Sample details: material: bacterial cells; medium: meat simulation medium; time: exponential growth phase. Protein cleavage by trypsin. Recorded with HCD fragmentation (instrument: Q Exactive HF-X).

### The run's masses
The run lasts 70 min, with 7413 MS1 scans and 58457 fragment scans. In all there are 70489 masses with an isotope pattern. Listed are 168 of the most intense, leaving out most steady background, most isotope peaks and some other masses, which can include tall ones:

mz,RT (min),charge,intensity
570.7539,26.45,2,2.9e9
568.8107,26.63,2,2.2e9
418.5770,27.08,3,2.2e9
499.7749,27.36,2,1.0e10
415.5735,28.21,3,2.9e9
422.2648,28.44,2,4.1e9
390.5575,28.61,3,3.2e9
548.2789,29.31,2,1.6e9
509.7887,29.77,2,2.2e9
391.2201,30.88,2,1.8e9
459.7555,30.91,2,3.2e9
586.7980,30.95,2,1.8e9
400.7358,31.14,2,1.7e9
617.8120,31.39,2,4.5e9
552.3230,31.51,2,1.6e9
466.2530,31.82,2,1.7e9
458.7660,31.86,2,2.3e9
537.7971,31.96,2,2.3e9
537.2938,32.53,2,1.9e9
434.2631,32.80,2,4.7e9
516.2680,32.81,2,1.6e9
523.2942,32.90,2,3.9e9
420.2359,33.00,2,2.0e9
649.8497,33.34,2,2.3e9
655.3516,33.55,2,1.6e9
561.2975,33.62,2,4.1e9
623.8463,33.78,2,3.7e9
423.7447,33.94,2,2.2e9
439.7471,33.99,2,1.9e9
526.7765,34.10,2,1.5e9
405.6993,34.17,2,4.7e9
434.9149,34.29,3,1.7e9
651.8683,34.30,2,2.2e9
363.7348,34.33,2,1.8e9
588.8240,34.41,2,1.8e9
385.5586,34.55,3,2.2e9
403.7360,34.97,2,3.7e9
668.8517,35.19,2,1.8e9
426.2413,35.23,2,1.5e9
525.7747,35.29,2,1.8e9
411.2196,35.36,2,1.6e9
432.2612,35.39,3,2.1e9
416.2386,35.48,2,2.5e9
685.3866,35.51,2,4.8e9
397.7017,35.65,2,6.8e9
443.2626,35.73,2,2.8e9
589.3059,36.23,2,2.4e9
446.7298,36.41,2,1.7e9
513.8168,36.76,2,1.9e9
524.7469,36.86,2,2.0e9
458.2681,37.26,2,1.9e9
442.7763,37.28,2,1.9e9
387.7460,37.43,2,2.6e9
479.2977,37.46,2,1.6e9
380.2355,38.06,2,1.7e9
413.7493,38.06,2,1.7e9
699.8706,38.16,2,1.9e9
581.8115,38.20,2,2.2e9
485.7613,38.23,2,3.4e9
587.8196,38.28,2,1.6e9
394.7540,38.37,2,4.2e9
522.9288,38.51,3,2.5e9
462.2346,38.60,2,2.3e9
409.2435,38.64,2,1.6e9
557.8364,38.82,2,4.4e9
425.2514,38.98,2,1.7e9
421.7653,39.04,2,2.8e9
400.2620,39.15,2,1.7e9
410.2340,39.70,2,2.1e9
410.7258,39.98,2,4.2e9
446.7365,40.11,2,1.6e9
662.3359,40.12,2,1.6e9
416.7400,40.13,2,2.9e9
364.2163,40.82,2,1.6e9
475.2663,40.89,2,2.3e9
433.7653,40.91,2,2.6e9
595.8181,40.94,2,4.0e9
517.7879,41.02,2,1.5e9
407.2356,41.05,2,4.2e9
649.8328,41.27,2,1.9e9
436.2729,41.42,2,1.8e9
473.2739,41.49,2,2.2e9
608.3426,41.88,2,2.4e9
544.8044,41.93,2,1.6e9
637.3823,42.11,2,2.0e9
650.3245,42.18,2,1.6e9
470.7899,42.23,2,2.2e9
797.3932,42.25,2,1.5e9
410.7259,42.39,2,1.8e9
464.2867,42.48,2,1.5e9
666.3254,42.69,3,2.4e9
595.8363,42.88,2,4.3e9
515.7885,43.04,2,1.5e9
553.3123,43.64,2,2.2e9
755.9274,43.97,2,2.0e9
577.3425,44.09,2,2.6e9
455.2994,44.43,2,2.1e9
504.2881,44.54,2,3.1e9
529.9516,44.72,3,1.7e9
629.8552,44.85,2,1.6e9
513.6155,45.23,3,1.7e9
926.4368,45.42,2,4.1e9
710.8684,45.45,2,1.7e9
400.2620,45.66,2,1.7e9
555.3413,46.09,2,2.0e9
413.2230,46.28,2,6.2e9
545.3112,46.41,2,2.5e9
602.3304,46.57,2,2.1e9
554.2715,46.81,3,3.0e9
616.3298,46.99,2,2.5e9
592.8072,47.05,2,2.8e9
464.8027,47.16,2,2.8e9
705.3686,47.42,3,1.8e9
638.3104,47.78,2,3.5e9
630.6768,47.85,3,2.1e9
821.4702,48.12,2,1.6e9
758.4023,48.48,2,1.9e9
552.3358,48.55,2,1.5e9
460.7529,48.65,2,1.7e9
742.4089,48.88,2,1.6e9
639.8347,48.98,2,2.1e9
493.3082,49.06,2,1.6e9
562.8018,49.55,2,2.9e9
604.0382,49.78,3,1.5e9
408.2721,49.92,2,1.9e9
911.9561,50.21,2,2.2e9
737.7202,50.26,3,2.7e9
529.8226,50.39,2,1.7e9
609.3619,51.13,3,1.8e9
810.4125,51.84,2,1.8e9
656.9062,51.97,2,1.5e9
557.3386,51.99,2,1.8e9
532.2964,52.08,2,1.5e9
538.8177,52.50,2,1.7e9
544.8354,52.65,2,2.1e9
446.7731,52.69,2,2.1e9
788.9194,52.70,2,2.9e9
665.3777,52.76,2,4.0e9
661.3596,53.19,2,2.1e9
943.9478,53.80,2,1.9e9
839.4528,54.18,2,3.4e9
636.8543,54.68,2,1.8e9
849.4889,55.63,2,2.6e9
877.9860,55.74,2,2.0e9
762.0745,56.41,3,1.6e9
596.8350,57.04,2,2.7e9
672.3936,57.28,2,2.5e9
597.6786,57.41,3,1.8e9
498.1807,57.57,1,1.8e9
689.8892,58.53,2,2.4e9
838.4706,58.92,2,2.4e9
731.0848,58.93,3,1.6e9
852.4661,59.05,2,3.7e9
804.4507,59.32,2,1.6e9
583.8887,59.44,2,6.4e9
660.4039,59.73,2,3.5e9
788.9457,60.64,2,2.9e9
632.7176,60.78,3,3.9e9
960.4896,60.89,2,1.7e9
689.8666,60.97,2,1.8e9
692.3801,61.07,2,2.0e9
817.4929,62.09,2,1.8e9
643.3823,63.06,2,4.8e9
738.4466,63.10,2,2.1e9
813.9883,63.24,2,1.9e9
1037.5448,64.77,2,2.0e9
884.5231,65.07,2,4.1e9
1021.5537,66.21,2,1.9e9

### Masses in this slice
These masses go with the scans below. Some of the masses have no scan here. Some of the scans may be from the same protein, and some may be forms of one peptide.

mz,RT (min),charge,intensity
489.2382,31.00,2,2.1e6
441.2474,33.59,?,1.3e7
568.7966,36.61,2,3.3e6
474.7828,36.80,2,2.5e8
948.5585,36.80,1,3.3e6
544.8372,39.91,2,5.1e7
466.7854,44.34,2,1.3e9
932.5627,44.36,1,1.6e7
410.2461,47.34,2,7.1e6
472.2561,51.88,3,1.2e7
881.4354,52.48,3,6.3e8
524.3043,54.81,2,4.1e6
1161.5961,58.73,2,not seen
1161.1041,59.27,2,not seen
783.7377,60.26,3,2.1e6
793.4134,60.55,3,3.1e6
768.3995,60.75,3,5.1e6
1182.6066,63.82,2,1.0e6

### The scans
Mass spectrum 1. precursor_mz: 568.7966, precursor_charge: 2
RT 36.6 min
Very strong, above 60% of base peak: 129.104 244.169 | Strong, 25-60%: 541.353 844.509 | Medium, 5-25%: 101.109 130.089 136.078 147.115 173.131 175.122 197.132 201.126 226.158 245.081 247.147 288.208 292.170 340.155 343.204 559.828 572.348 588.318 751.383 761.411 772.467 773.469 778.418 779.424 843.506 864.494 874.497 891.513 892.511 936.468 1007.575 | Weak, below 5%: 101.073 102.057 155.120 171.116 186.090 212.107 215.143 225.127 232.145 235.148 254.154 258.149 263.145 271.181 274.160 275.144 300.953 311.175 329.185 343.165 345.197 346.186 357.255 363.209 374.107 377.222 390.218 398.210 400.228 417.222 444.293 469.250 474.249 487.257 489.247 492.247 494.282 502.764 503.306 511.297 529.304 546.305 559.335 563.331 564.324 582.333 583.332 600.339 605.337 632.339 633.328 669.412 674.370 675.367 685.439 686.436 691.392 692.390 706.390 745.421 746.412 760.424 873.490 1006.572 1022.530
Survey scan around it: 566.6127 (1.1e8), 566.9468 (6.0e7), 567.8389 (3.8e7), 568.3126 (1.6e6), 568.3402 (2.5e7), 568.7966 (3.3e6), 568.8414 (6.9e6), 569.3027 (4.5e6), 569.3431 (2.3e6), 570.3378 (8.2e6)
Annotated peaks:
175.122,y1+
232.145,y2+
489.247,y4+
588.318,y5+
751.383,y6+
936.468,y8+
201.126,b2+
258.149,b3+
173.131,a2+
101.073,imm Q
102.057,imm E
136.078,imm Y
Sequence: SLGQYVQEGR, 85%

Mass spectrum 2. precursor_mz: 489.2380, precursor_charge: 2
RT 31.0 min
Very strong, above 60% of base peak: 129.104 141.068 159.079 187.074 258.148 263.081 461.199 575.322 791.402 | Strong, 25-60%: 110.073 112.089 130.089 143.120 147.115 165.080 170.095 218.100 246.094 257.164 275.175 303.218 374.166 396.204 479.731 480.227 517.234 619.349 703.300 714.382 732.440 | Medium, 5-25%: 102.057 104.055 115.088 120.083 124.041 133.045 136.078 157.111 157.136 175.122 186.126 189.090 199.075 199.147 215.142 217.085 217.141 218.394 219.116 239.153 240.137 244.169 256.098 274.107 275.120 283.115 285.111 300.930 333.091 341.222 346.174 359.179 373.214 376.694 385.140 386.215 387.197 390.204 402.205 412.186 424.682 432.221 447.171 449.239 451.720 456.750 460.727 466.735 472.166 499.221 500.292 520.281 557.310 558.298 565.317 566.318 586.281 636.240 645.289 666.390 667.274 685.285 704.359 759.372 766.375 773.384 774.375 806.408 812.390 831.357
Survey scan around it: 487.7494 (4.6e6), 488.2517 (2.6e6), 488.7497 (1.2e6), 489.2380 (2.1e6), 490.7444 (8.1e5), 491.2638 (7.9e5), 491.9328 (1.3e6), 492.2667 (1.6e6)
Annotated peaks:
147.115,y1+
275.175,y2+
390.204,y3+
575.322,y5+
791.402,y7+
396.204,y7++
460.727,y8++
187.074,b2+
274.107,b3+
703.300,b7+
831.357,b8+
129.104,y1-H2O+
130.089,y1-NH3+
257.164,y2-H2O+
258.148,y2-NH3+
500.292,y4-H2O+
557.310,y5-H2O+
558.298,y5-NH3+
773.384,y7-H2O+
774.375,y7-NH3+
387.197,y7-H2O++
451.720,y8-H2O++
256.098,b3-H2O+
385.140,b4-H2O+
685.285,b7-H2O+
159.079,a2+
480.227,parent-H2O++
402.205,internal SEGK
102.057,imm E
Sequence: GESEGKDQK, 99%

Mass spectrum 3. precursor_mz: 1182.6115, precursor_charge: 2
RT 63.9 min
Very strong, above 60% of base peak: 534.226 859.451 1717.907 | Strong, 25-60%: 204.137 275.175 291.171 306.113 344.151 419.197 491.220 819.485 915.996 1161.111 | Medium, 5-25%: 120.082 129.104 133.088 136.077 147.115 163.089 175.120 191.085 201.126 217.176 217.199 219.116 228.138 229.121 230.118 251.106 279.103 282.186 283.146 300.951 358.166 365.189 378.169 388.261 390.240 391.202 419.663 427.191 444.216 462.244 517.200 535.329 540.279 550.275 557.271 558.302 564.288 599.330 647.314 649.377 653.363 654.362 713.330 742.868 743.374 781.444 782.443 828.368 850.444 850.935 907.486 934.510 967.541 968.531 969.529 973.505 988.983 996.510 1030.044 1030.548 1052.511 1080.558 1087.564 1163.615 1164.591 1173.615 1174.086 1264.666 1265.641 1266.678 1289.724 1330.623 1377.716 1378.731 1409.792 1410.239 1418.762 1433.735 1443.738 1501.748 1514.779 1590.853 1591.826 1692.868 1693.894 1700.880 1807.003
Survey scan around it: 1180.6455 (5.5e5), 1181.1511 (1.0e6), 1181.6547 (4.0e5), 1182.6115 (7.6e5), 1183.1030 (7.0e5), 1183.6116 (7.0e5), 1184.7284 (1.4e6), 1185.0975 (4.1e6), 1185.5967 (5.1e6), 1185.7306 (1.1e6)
Annotated peaks:
147.115,y1+
204.137,y2+
275.175,y3+
388.261,y4+
535.329,y5+
649.377,y6+
819.485,y8+
934.510,y9+
1289.724,y12+
1418.762,y13+
1717.907,y16+
859.451,y16++
915.996,y17++
973.505,y18++
1030.044,y19++
1087.564,y20++
191.085,b1+
306.113,b2+
419.197,b3+
534.226,b4+
647.314,b5+
988.983,b17++
129.104,y1-H2O+
1700.880,y16-NH3+
850.444,y16-H2O++
850.935,y16-NH3++
907.486,y17-NH3++
163.089,a1+
391.202,a3+
1173.615,parent-H2O++
1174.086,parent-NH3++
201.126,internal DI-CO
228.138,internal NL
229.121,internal DI
344.151,internal DID
120.082,imm F
1030.548,y19++ isotope
Sequence: (+43.01)-FDIDIPSDEKNLDGLNFLAGK, 90%

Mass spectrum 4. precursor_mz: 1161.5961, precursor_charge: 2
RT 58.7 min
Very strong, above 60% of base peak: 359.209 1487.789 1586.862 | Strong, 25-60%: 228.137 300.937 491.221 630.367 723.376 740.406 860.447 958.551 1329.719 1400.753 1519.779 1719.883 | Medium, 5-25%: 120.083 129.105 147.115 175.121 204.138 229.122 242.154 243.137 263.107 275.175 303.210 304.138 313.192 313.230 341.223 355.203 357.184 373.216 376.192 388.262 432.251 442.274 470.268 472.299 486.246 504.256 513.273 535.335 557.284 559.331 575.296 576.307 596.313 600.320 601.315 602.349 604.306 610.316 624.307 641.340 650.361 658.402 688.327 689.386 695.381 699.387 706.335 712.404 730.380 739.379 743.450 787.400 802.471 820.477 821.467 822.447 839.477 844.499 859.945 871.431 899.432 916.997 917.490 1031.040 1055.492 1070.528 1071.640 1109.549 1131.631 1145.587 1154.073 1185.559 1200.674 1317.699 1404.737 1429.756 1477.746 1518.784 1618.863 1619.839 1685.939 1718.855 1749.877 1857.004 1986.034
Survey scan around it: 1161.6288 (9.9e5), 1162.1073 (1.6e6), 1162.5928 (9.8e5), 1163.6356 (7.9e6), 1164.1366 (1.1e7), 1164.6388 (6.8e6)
Against scan 3, the neutral mass is about 42.03 Da lighter. Recurring here: scan 3's y1+, y2+, y3+, y4+ and y5+.
Annotated peaks:
147.115,y1+
204.138,y2+
275.175,y3+
388.262,y4+
535.335,y5+
650.361,y6+
820.477,y8+
859.945,y16++
263.107,b2+
376.192,b3+
491.221,b4+
604.306,b5+
129.105,y1-H2O+
917.490,y9-H2O+
576.307,a5+
120.083,imm F
Sequence: FDIDIPSDEKNLDGLN(+0.98)FLAGK, 90%

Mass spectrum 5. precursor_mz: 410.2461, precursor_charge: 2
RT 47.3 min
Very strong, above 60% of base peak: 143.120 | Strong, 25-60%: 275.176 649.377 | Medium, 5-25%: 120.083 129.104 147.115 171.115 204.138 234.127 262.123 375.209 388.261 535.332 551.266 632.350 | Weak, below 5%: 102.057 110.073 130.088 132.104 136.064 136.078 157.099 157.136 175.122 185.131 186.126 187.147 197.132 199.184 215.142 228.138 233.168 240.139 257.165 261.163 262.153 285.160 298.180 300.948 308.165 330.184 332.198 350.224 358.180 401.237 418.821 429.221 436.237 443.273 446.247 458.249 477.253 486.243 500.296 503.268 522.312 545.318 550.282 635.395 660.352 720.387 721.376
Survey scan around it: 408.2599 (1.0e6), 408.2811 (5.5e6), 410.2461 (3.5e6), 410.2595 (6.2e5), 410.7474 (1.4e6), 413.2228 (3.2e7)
Against scan 4, the neutral mass is about 1502.70 Da lighter. Recurring here: that scan's y1+, y2+, y3+, y4+ and y5+.
Annotated peaks:
147.115,y1+
204.138,y2+
275.176,y3+
388.261,y4+
535.332,y5+
649.377,y6+
171.115,b2+
285.160,b3+
545.318,b5+
129.104,y1-H2O+
130.088,y1-NH3+
186.126,y2-H2O+
632.350,y6-NH3+
143.120,a2+
257.165,a3+
401.237,parent-H2O++
157.136,internal LA-CO
185.131,internal LA
228.138,internal LN
233.168,internal FL-CO
234.127,internal NF-CO
261.163,internal FL
262.123,internal NF
375.209,internal LNF
446.247,internal NFLA
120.083,imm F
Sequence: GLNFLAGK, 99%

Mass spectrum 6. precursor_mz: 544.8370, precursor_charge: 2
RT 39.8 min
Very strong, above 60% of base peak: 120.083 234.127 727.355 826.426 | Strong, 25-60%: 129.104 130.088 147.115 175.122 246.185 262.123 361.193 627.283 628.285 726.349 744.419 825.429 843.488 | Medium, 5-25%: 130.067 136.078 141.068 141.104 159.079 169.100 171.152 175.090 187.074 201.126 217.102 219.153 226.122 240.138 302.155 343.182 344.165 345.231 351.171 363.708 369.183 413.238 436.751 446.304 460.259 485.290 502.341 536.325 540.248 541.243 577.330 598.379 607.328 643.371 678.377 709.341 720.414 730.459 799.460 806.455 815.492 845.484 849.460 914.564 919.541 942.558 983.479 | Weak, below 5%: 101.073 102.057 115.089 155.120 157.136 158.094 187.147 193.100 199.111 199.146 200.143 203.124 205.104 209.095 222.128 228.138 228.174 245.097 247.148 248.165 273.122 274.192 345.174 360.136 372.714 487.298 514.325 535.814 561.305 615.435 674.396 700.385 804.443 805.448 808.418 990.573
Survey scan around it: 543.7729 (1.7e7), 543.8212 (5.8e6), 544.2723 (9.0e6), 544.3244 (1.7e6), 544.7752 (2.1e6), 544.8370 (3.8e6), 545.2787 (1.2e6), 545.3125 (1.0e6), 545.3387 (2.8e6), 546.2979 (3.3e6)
Annotated peaks:
147.115,y1+
246.185,y2+
446.304,y4+
514.325,b4+
643.371,b5+
744.419,b6+
372.714,b6++
843.488,b7+
942.558,b8+
129.104,y1-H2O+
130.088,y1-NH3+
228.174,y2-H2O+
363.708,b6-H2O++
815.492,a7+
914.564,a8+
536.325,parent-NH3++
102.057,imm E
Sequence: RILMETVVK, 98%

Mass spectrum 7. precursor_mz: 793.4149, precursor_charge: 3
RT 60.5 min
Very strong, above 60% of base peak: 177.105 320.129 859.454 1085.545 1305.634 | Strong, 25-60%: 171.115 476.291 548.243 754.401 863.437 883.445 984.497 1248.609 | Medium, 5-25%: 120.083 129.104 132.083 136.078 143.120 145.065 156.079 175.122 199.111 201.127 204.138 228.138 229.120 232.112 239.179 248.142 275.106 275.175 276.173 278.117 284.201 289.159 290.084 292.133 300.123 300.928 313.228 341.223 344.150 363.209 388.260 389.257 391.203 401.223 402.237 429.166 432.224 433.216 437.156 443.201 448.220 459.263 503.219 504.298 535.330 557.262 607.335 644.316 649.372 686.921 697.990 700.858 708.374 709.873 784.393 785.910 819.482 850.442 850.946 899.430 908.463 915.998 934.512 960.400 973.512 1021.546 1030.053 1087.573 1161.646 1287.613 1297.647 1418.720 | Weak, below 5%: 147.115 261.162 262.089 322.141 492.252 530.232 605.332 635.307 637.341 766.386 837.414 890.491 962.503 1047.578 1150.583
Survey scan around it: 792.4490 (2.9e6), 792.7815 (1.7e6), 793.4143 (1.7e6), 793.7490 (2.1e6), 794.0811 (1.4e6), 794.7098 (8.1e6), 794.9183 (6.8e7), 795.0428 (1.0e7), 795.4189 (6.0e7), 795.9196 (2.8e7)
Against scan 3, the neutral mass is about 14.01 Da heavier. The peaks in common include that scan's y6+, y8+, y9+, y16++, y17++, y18++, y19++ and y20++. Shifted by that mass: that scan's b2+ to 320.129, b3+ to 433.216, b4+ to 548.243.
Annotated peaks:
147.115,y1+
204.138,y2+
275.175,y3+
388.260,y4+
535.330,y5+
649.372,y6+
819.482,y8+
934.512,y9+
1161.646,y11+
859.454,y16++
915.998,y17++
973.512,y18++
1030.053,y19++
1087.573,y20++
320.129,b2+
433.216,b3+
548.243,b4+
129.104,y1-H2O+
850.442,y16-H2O++
850.946,y16-NH3++
1021.546,y19-NH3++
530.232,b4-H2O+
177.105,a1+
292.133,a2+
300.123,internal PSD
344.150,internal DID
429.166,internal PSDE
557.262,internal PSDEK
120.083,imm F
Sequence: (+57.02)-FDIDIPSDEKNLDGLNFLAGK, 85%

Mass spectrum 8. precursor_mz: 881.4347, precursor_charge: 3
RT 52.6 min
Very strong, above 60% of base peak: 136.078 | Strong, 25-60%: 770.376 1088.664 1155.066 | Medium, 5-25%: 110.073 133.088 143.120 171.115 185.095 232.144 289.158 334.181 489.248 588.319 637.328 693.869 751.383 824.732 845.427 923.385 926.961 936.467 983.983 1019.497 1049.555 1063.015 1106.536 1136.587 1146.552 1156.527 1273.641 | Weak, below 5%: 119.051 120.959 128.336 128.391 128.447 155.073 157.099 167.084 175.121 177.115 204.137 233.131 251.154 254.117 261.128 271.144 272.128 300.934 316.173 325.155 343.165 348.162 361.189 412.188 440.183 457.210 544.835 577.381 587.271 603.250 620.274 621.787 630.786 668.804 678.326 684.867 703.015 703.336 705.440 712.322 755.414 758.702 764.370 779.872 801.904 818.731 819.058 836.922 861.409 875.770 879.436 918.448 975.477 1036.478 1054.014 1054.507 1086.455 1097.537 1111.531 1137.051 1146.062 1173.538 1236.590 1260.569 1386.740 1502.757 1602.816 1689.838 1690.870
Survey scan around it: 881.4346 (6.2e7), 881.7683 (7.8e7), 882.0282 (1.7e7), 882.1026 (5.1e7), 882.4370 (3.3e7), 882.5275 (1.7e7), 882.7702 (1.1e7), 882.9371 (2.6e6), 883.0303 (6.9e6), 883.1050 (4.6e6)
Against scan 1, this peptide measures about 1505.70 Da heavier. The peaks in common include scan 1's y1+, y2+, y4+, y5+, y6+ and y8+.
Annotated peaks:
175.121,y1+
232.144,y2+
361.189,y3+
489.248,y4+
588.319,y5+
751.383,y6+
879.436,y7+
936.467,y8+
1049.555,y9+
1136.587,y10+
1273.641,y11+
637.328,y11++
1386.740,y12+
693.869,y12++
1602.816,y14+
801.904,y14++
1689.838,y15+
845.427,y15++
926.961,y16++
983.983,y17++
1019.497,y18++
1063.015,y19++
1106.536,y20++
1155.066,y21++
770.376,y21+++
1236.590,y22++
824.732,y22+++
171.115,b2+
334.181,b3+
918.448,y8-H2O+
684.867,y12-H2O++
836.922,y15-NH3++
975.477,y17-NH3++
1054.014,y19-H2O++
1054.507,y19-NH3++
1097.537,y20-H2O++
1146.062,y21-H2O++
1146.552,y21-NH3++
316.173,b3-H2O+
143.120,a2+
157.099,internal PS-CO
167.084,internal PS-H2O
185.095,internal PS
233.131,internal YP-CO
251.154,internal LH
254.117,internal PSS-H2O
261.128,internal YP
272.128,internal PSS
343.165,internal PSSA
348.162,internal YPS
457.210,internal PSSAN
620.274,internal PSSANY
110.073,imm H
136.078,imm Y
Sequence: GIYPSSANYSTDLHSLGQYVQEGR, 99%

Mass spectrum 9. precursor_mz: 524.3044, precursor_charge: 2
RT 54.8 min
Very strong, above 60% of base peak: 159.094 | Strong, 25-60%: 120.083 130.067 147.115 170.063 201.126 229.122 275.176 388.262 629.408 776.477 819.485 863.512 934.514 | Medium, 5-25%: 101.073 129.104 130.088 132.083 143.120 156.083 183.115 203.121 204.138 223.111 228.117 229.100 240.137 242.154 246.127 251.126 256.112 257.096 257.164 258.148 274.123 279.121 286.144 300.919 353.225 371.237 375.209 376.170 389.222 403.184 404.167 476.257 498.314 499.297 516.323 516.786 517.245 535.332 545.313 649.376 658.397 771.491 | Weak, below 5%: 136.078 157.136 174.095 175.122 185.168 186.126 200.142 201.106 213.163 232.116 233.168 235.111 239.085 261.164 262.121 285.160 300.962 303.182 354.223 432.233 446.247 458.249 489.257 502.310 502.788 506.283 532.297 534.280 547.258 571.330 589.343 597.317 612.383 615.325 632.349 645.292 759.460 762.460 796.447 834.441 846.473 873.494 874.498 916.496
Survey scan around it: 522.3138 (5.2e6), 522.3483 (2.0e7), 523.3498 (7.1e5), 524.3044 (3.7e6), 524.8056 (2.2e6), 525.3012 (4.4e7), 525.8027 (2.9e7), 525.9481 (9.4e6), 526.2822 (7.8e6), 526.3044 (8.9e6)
Compared with scan 5, the neutral mass is about 228.12 Da heavier. Recurring here: that scan's y1+, y2+, y3+, y4+, y5+ and y6+.
Annotated peaks:
147.115,y1+
204.138,y2+
275.176,y3+
388.262,y4+
535.332,y5+
649.376,y6+
762.460,y7+
819.485,y8+
934.514,y9+
229.122,b2+
286.144,b3+
129.104,y1-H2O+
130.088,y1-NH3+
186.126,y2-H2O+
257.164,y3-H2O+
371.237,y4-NH3+
632.349,y6-NH3+
916.496,y9-H2O+
201.126,a2+
258.148,a3+
242.154,internal LAG
285.160,internal GLN
375.209,internal LNF
389.222,internal FLAG
432.233,internal GLNF
446.247,internal NFLA
120.083,imm F
Sequence: LDGLNFLAGK, 99%

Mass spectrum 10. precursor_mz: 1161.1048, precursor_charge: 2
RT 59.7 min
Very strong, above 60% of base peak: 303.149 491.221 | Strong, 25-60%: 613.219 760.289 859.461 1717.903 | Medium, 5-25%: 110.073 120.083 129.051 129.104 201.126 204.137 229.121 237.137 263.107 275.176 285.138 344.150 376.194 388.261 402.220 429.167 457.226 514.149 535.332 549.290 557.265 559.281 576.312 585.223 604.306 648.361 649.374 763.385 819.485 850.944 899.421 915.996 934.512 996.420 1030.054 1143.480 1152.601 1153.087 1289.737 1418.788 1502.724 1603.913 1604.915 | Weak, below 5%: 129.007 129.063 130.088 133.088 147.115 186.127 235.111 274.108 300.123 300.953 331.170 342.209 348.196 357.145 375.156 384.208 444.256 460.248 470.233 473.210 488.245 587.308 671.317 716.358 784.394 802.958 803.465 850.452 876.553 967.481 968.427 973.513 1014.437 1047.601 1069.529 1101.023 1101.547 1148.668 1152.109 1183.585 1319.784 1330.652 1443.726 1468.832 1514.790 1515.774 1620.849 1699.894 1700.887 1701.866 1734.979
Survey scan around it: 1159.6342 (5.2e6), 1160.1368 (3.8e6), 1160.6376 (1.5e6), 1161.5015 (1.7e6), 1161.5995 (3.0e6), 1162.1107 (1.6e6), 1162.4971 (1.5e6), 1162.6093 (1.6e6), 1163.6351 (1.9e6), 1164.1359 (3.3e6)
Compared with scan 7, the neutral mass is about 57.03 Da lighter. Shared peaks include that scan's y5+, y6+, y8+, y9+, y16++, y17++, y18++ and y19++. Moved by the same mass: that scan's b2+ to 263.107, b3+ to 376.194, b4+ to 491.221.
Annotated peaks:
147.115,y1+
204.137,y2+
275.176,y3+
388.261,y4+
535.332,y5+
649.374,y6+
819.485,y8+
934.512,y9+
1047.601,y10+
1289.737,y12+
1418.788,y13+
1620.849,y15+
1717.903,y16+
859.461,y16++
915.996,y17++
973.513,y18++
1030.054,y19++
263.107,b2+
376.194,b3+
491.221,b4+
604.306,b5+
1502.724,b13+
967.481,b17++
129.104,y1-H2O+
130.088,y1-NH3+
186.127,y2-H2O+
1699.894,y16-H2O+
1700.887,y16-NH3+
850.452,y16-H2O++
850.944,y16-NH3++
473.210,b4-H2O+
235.111,a2+
348.196,a3+
576.312,a5+
1152.109,parent-H2O++
1152.601,parent-NH3++
300.123,internal PSD
342.209,internal IDI
344.150,internal DID
429.167,internal PSDE
557.265,internal PSDEK
120.083,imm F
Sequence: FDIDIPSDEKNLDGLNFLAGK, 99%
Probable second peptide in the scan: TGDTIVEPTSGNTGIGLAFVAAVK (2+), giving b3+ 274.108, b4+ 375.156, b5+ 488.245, b7+ 716.358, b15+ 1443.726

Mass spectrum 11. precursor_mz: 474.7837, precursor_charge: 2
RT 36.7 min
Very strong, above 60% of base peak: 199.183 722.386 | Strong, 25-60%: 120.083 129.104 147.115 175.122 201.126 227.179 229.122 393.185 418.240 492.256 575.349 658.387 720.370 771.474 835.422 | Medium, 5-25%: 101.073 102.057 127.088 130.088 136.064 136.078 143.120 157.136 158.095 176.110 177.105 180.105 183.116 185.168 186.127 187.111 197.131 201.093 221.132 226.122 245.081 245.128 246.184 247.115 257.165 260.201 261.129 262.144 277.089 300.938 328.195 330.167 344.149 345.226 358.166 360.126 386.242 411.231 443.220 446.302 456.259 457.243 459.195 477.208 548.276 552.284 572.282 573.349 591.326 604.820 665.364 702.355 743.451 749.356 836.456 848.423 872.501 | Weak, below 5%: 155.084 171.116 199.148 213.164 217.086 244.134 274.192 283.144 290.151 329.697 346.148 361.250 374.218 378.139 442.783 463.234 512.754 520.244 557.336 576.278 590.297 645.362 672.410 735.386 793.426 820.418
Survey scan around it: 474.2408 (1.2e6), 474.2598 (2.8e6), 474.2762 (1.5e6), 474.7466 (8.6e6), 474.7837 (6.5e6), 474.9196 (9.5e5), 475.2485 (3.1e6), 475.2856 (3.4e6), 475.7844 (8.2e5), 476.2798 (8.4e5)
Against scan 6, the neutral mass is about 140.11 Da lighter. Shared peaks include scan 6's y1+, y2+ and y4+. Shifted by that mass: scan 6's b4+ to 374.218 (b3+ here).
Annotated peaks:
147.115,y1+
246.184,y2+
446.302,y4+
575.349,y5+
722.386,y6+
418.240,y7++
227.179,b2+
374.218,b3+
129.104,y1-H2O+
130.088,y1-NH3+
557.336,y5-H2O+
658.387,y6-CH4SO+
771.474,y7-CH4SO+
386.242,y7-CH4SO++
199.183,a2+
442.783,parent-CH4SO++
360.126,internal M(+15.99)ET-H2O
378.139,internal M(+15.99)ET
477.208,internal M(+15.99)ETV
102.057,imm E
Sequence: ILM(+15.99)ETVVK, 99%
Probable second peptide in the scan: LDEVVMDK (2+), giving b2+ 229.122, y2+ 262.144, b3+ 358.166, y3+ 393.185, y4+ 492.256, y5+ 591.326, y6+ 720.370

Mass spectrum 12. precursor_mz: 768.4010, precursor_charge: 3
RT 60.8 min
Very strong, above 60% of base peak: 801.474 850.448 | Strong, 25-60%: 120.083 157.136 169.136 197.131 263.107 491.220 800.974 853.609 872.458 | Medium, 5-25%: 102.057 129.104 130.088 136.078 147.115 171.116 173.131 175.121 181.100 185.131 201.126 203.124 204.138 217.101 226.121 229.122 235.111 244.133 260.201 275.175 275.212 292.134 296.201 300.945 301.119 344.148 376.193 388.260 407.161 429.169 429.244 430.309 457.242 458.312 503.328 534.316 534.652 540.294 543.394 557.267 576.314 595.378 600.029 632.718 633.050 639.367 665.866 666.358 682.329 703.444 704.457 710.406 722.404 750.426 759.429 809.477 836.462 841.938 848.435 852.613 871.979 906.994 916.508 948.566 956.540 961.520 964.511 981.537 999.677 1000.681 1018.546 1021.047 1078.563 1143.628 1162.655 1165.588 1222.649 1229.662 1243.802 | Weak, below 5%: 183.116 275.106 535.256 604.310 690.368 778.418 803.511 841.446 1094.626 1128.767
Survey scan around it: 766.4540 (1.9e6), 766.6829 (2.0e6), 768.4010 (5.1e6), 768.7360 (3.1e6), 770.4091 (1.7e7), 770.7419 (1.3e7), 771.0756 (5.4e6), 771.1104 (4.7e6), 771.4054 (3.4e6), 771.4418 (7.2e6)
Annotated peaks: nothing assigned
Sequence: unknown

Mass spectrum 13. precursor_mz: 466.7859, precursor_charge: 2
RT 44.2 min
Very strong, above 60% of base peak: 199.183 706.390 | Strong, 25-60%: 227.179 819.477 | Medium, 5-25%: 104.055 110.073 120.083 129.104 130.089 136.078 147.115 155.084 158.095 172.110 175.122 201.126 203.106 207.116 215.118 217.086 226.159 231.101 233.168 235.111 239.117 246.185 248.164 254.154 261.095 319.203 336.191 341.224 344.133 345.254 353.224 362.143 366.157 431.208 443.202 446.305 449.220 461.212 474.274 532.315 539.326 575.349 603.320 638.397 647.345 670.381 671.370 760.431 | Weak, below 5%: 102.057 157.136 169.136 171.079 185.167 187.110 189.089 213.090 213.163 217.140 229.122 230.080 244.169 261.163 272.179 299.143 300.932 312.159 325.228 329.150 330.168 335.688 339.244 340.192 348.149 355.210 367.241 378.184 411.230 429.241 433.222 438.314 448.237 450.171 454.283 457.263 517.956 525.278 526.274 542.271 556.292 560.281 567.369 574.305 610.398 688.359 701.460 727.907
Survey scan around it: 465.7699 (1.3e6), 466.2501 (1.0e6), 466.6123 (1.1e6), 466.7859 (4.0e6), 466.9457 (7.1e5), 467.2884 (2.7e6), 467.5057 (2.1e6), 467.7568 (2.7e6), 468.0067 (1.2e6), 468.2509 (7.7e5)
Compared with scan 11, this peptide measures about 16.00 Da lighter. Recurring here: that scan's b2+, y1+, y2+, y4+ and y5+. Shifted by that mass: that scan's y6+ to 706.390.
Annotated peaks:
147.115,y1+
246.185,y2+
345.254,y3+
446.305,y4+
575.349,y5+
706.390,y6+
819.477,y7+
227.179,b2+
129.104,y1-H2O+
130.089,y1-NH3+
199.183,a2+
344.133,internal MET-H2O
362.143,internal MET
429.241,internal ETVV
461.212,internal METV
102.057,imm E
104.055,imm M
Sequence: ILMETVVK, 99%

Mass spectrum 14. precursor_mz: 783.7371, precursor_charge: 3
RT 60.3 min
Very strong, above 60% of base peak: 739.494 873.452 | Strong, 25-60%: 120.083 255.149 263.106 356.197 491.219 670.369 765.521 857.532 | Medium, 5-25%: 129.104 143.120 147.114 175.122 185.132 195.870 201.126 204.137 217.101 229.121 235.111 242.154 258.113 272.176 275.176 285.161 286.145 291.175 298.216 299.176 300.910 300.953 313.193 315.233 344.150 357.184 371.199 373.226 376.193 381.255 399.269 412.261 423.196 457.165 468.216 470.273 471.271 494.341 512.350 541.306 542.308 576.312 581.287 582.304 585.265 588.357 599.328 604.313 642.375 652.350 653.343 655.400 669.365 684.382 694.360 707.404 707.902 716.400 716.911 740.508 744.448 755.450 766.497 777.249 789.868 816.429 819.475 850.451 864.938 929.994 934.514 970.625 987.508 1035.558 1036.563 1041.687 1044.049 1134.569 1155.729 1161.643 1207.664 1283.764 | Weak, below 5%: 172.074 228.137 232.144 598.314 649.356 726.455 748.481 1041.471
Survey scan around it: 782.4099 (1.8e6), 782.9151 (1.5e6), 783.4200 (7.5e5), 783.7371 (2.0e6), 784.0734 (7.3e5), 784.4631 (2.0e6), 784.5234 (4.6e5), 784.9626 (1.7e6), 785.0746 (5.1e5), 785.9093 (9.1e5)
Against scan 10, the neutral mass is about 27.99 Da heavier. Shared peaks include that scan's b3+, b4+, b5+, y1+, y2+, y3+, y8+ and y9+. Shifted by that mass, divided by the ion's charge: scan 10's y16++ to 873.452, y17++ to 929.994, y18++ to 987.508, y19++ to 1044.049.
Annotated peaks:
147.114,y1+
204.137,y2+
275.176,y3+
819.475,y8+
934.514,y9+
1161.643,y11+
873.452,y16++
929.994,y17++
987.508,y18++
1044.049,y19++
263.106,b2+
376.193,b3+
491.219,b4+
604.313,b5+
129.104,y1-H2O+
373.226,y7-NH3++
864.938,y16-NH3++
235.111,a2+
576.312,a5+
242.154,internal LAG
285.161,internal GLN
286.145,internal LDG
344.150,internal DID
457.165,internal PS(+27.99)DE
120.083,imm F
Sequence: FDIDIPS(+27.99)DEKNLDGLNFLAGK, 85%

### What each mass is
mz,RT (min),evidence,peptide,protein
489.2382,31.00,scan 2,GESEGKDQK,pgi
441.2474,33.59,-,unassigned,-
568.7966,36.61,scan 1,SLGQYVQEGR,pgi
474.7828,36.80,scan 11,ILM(+15.99)ETVVK,pgi
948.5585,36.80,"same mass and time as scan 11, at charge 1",ILM(+15.99)ETVVK,pgi
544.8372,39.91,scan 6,RILMETVVK,pgi
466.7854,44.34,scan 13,ILMETVVK,pgi
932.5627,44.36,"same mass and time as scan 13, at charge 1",ILMETVVK,pgi
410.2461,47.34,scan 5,GLNFLAGK,pgi
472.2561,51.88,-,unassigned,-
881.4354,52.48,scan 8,GIYPSSANYSTDLHSLGQYVQEGR,pgi
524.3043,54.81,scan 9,LDGLNFLAGK,pgi
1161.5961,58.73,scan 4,FDIDIPSDEKNLDGLN(+0.98)FLAGK,pgi
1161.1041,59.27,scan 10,FDIDIPSDEKNLDGLNFLAGK,pgi
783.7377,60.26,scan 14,FDIDIPS(+27.99)DEKNLDGLNFLAGK,pgi
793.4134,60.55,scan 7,(+57.02)-FDIDIPSDEKNLDGLNFLAGK,pgi
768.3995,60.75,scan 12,unassigned,-
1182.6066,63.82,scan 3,(+43.01)-FDIDIPSDEKNLDGLNFLAGK,pgi

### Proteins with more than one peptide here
- Scans 1, 2, 3, 4, 5, 6, 7, 8, 9, 10, 11, 13 and 14: 8 peptides of Glucose-6-phosphate isomerase (pgi, A0A1D2LA04). These scans cover residues 289-330 and 336-356 of its 450 residues.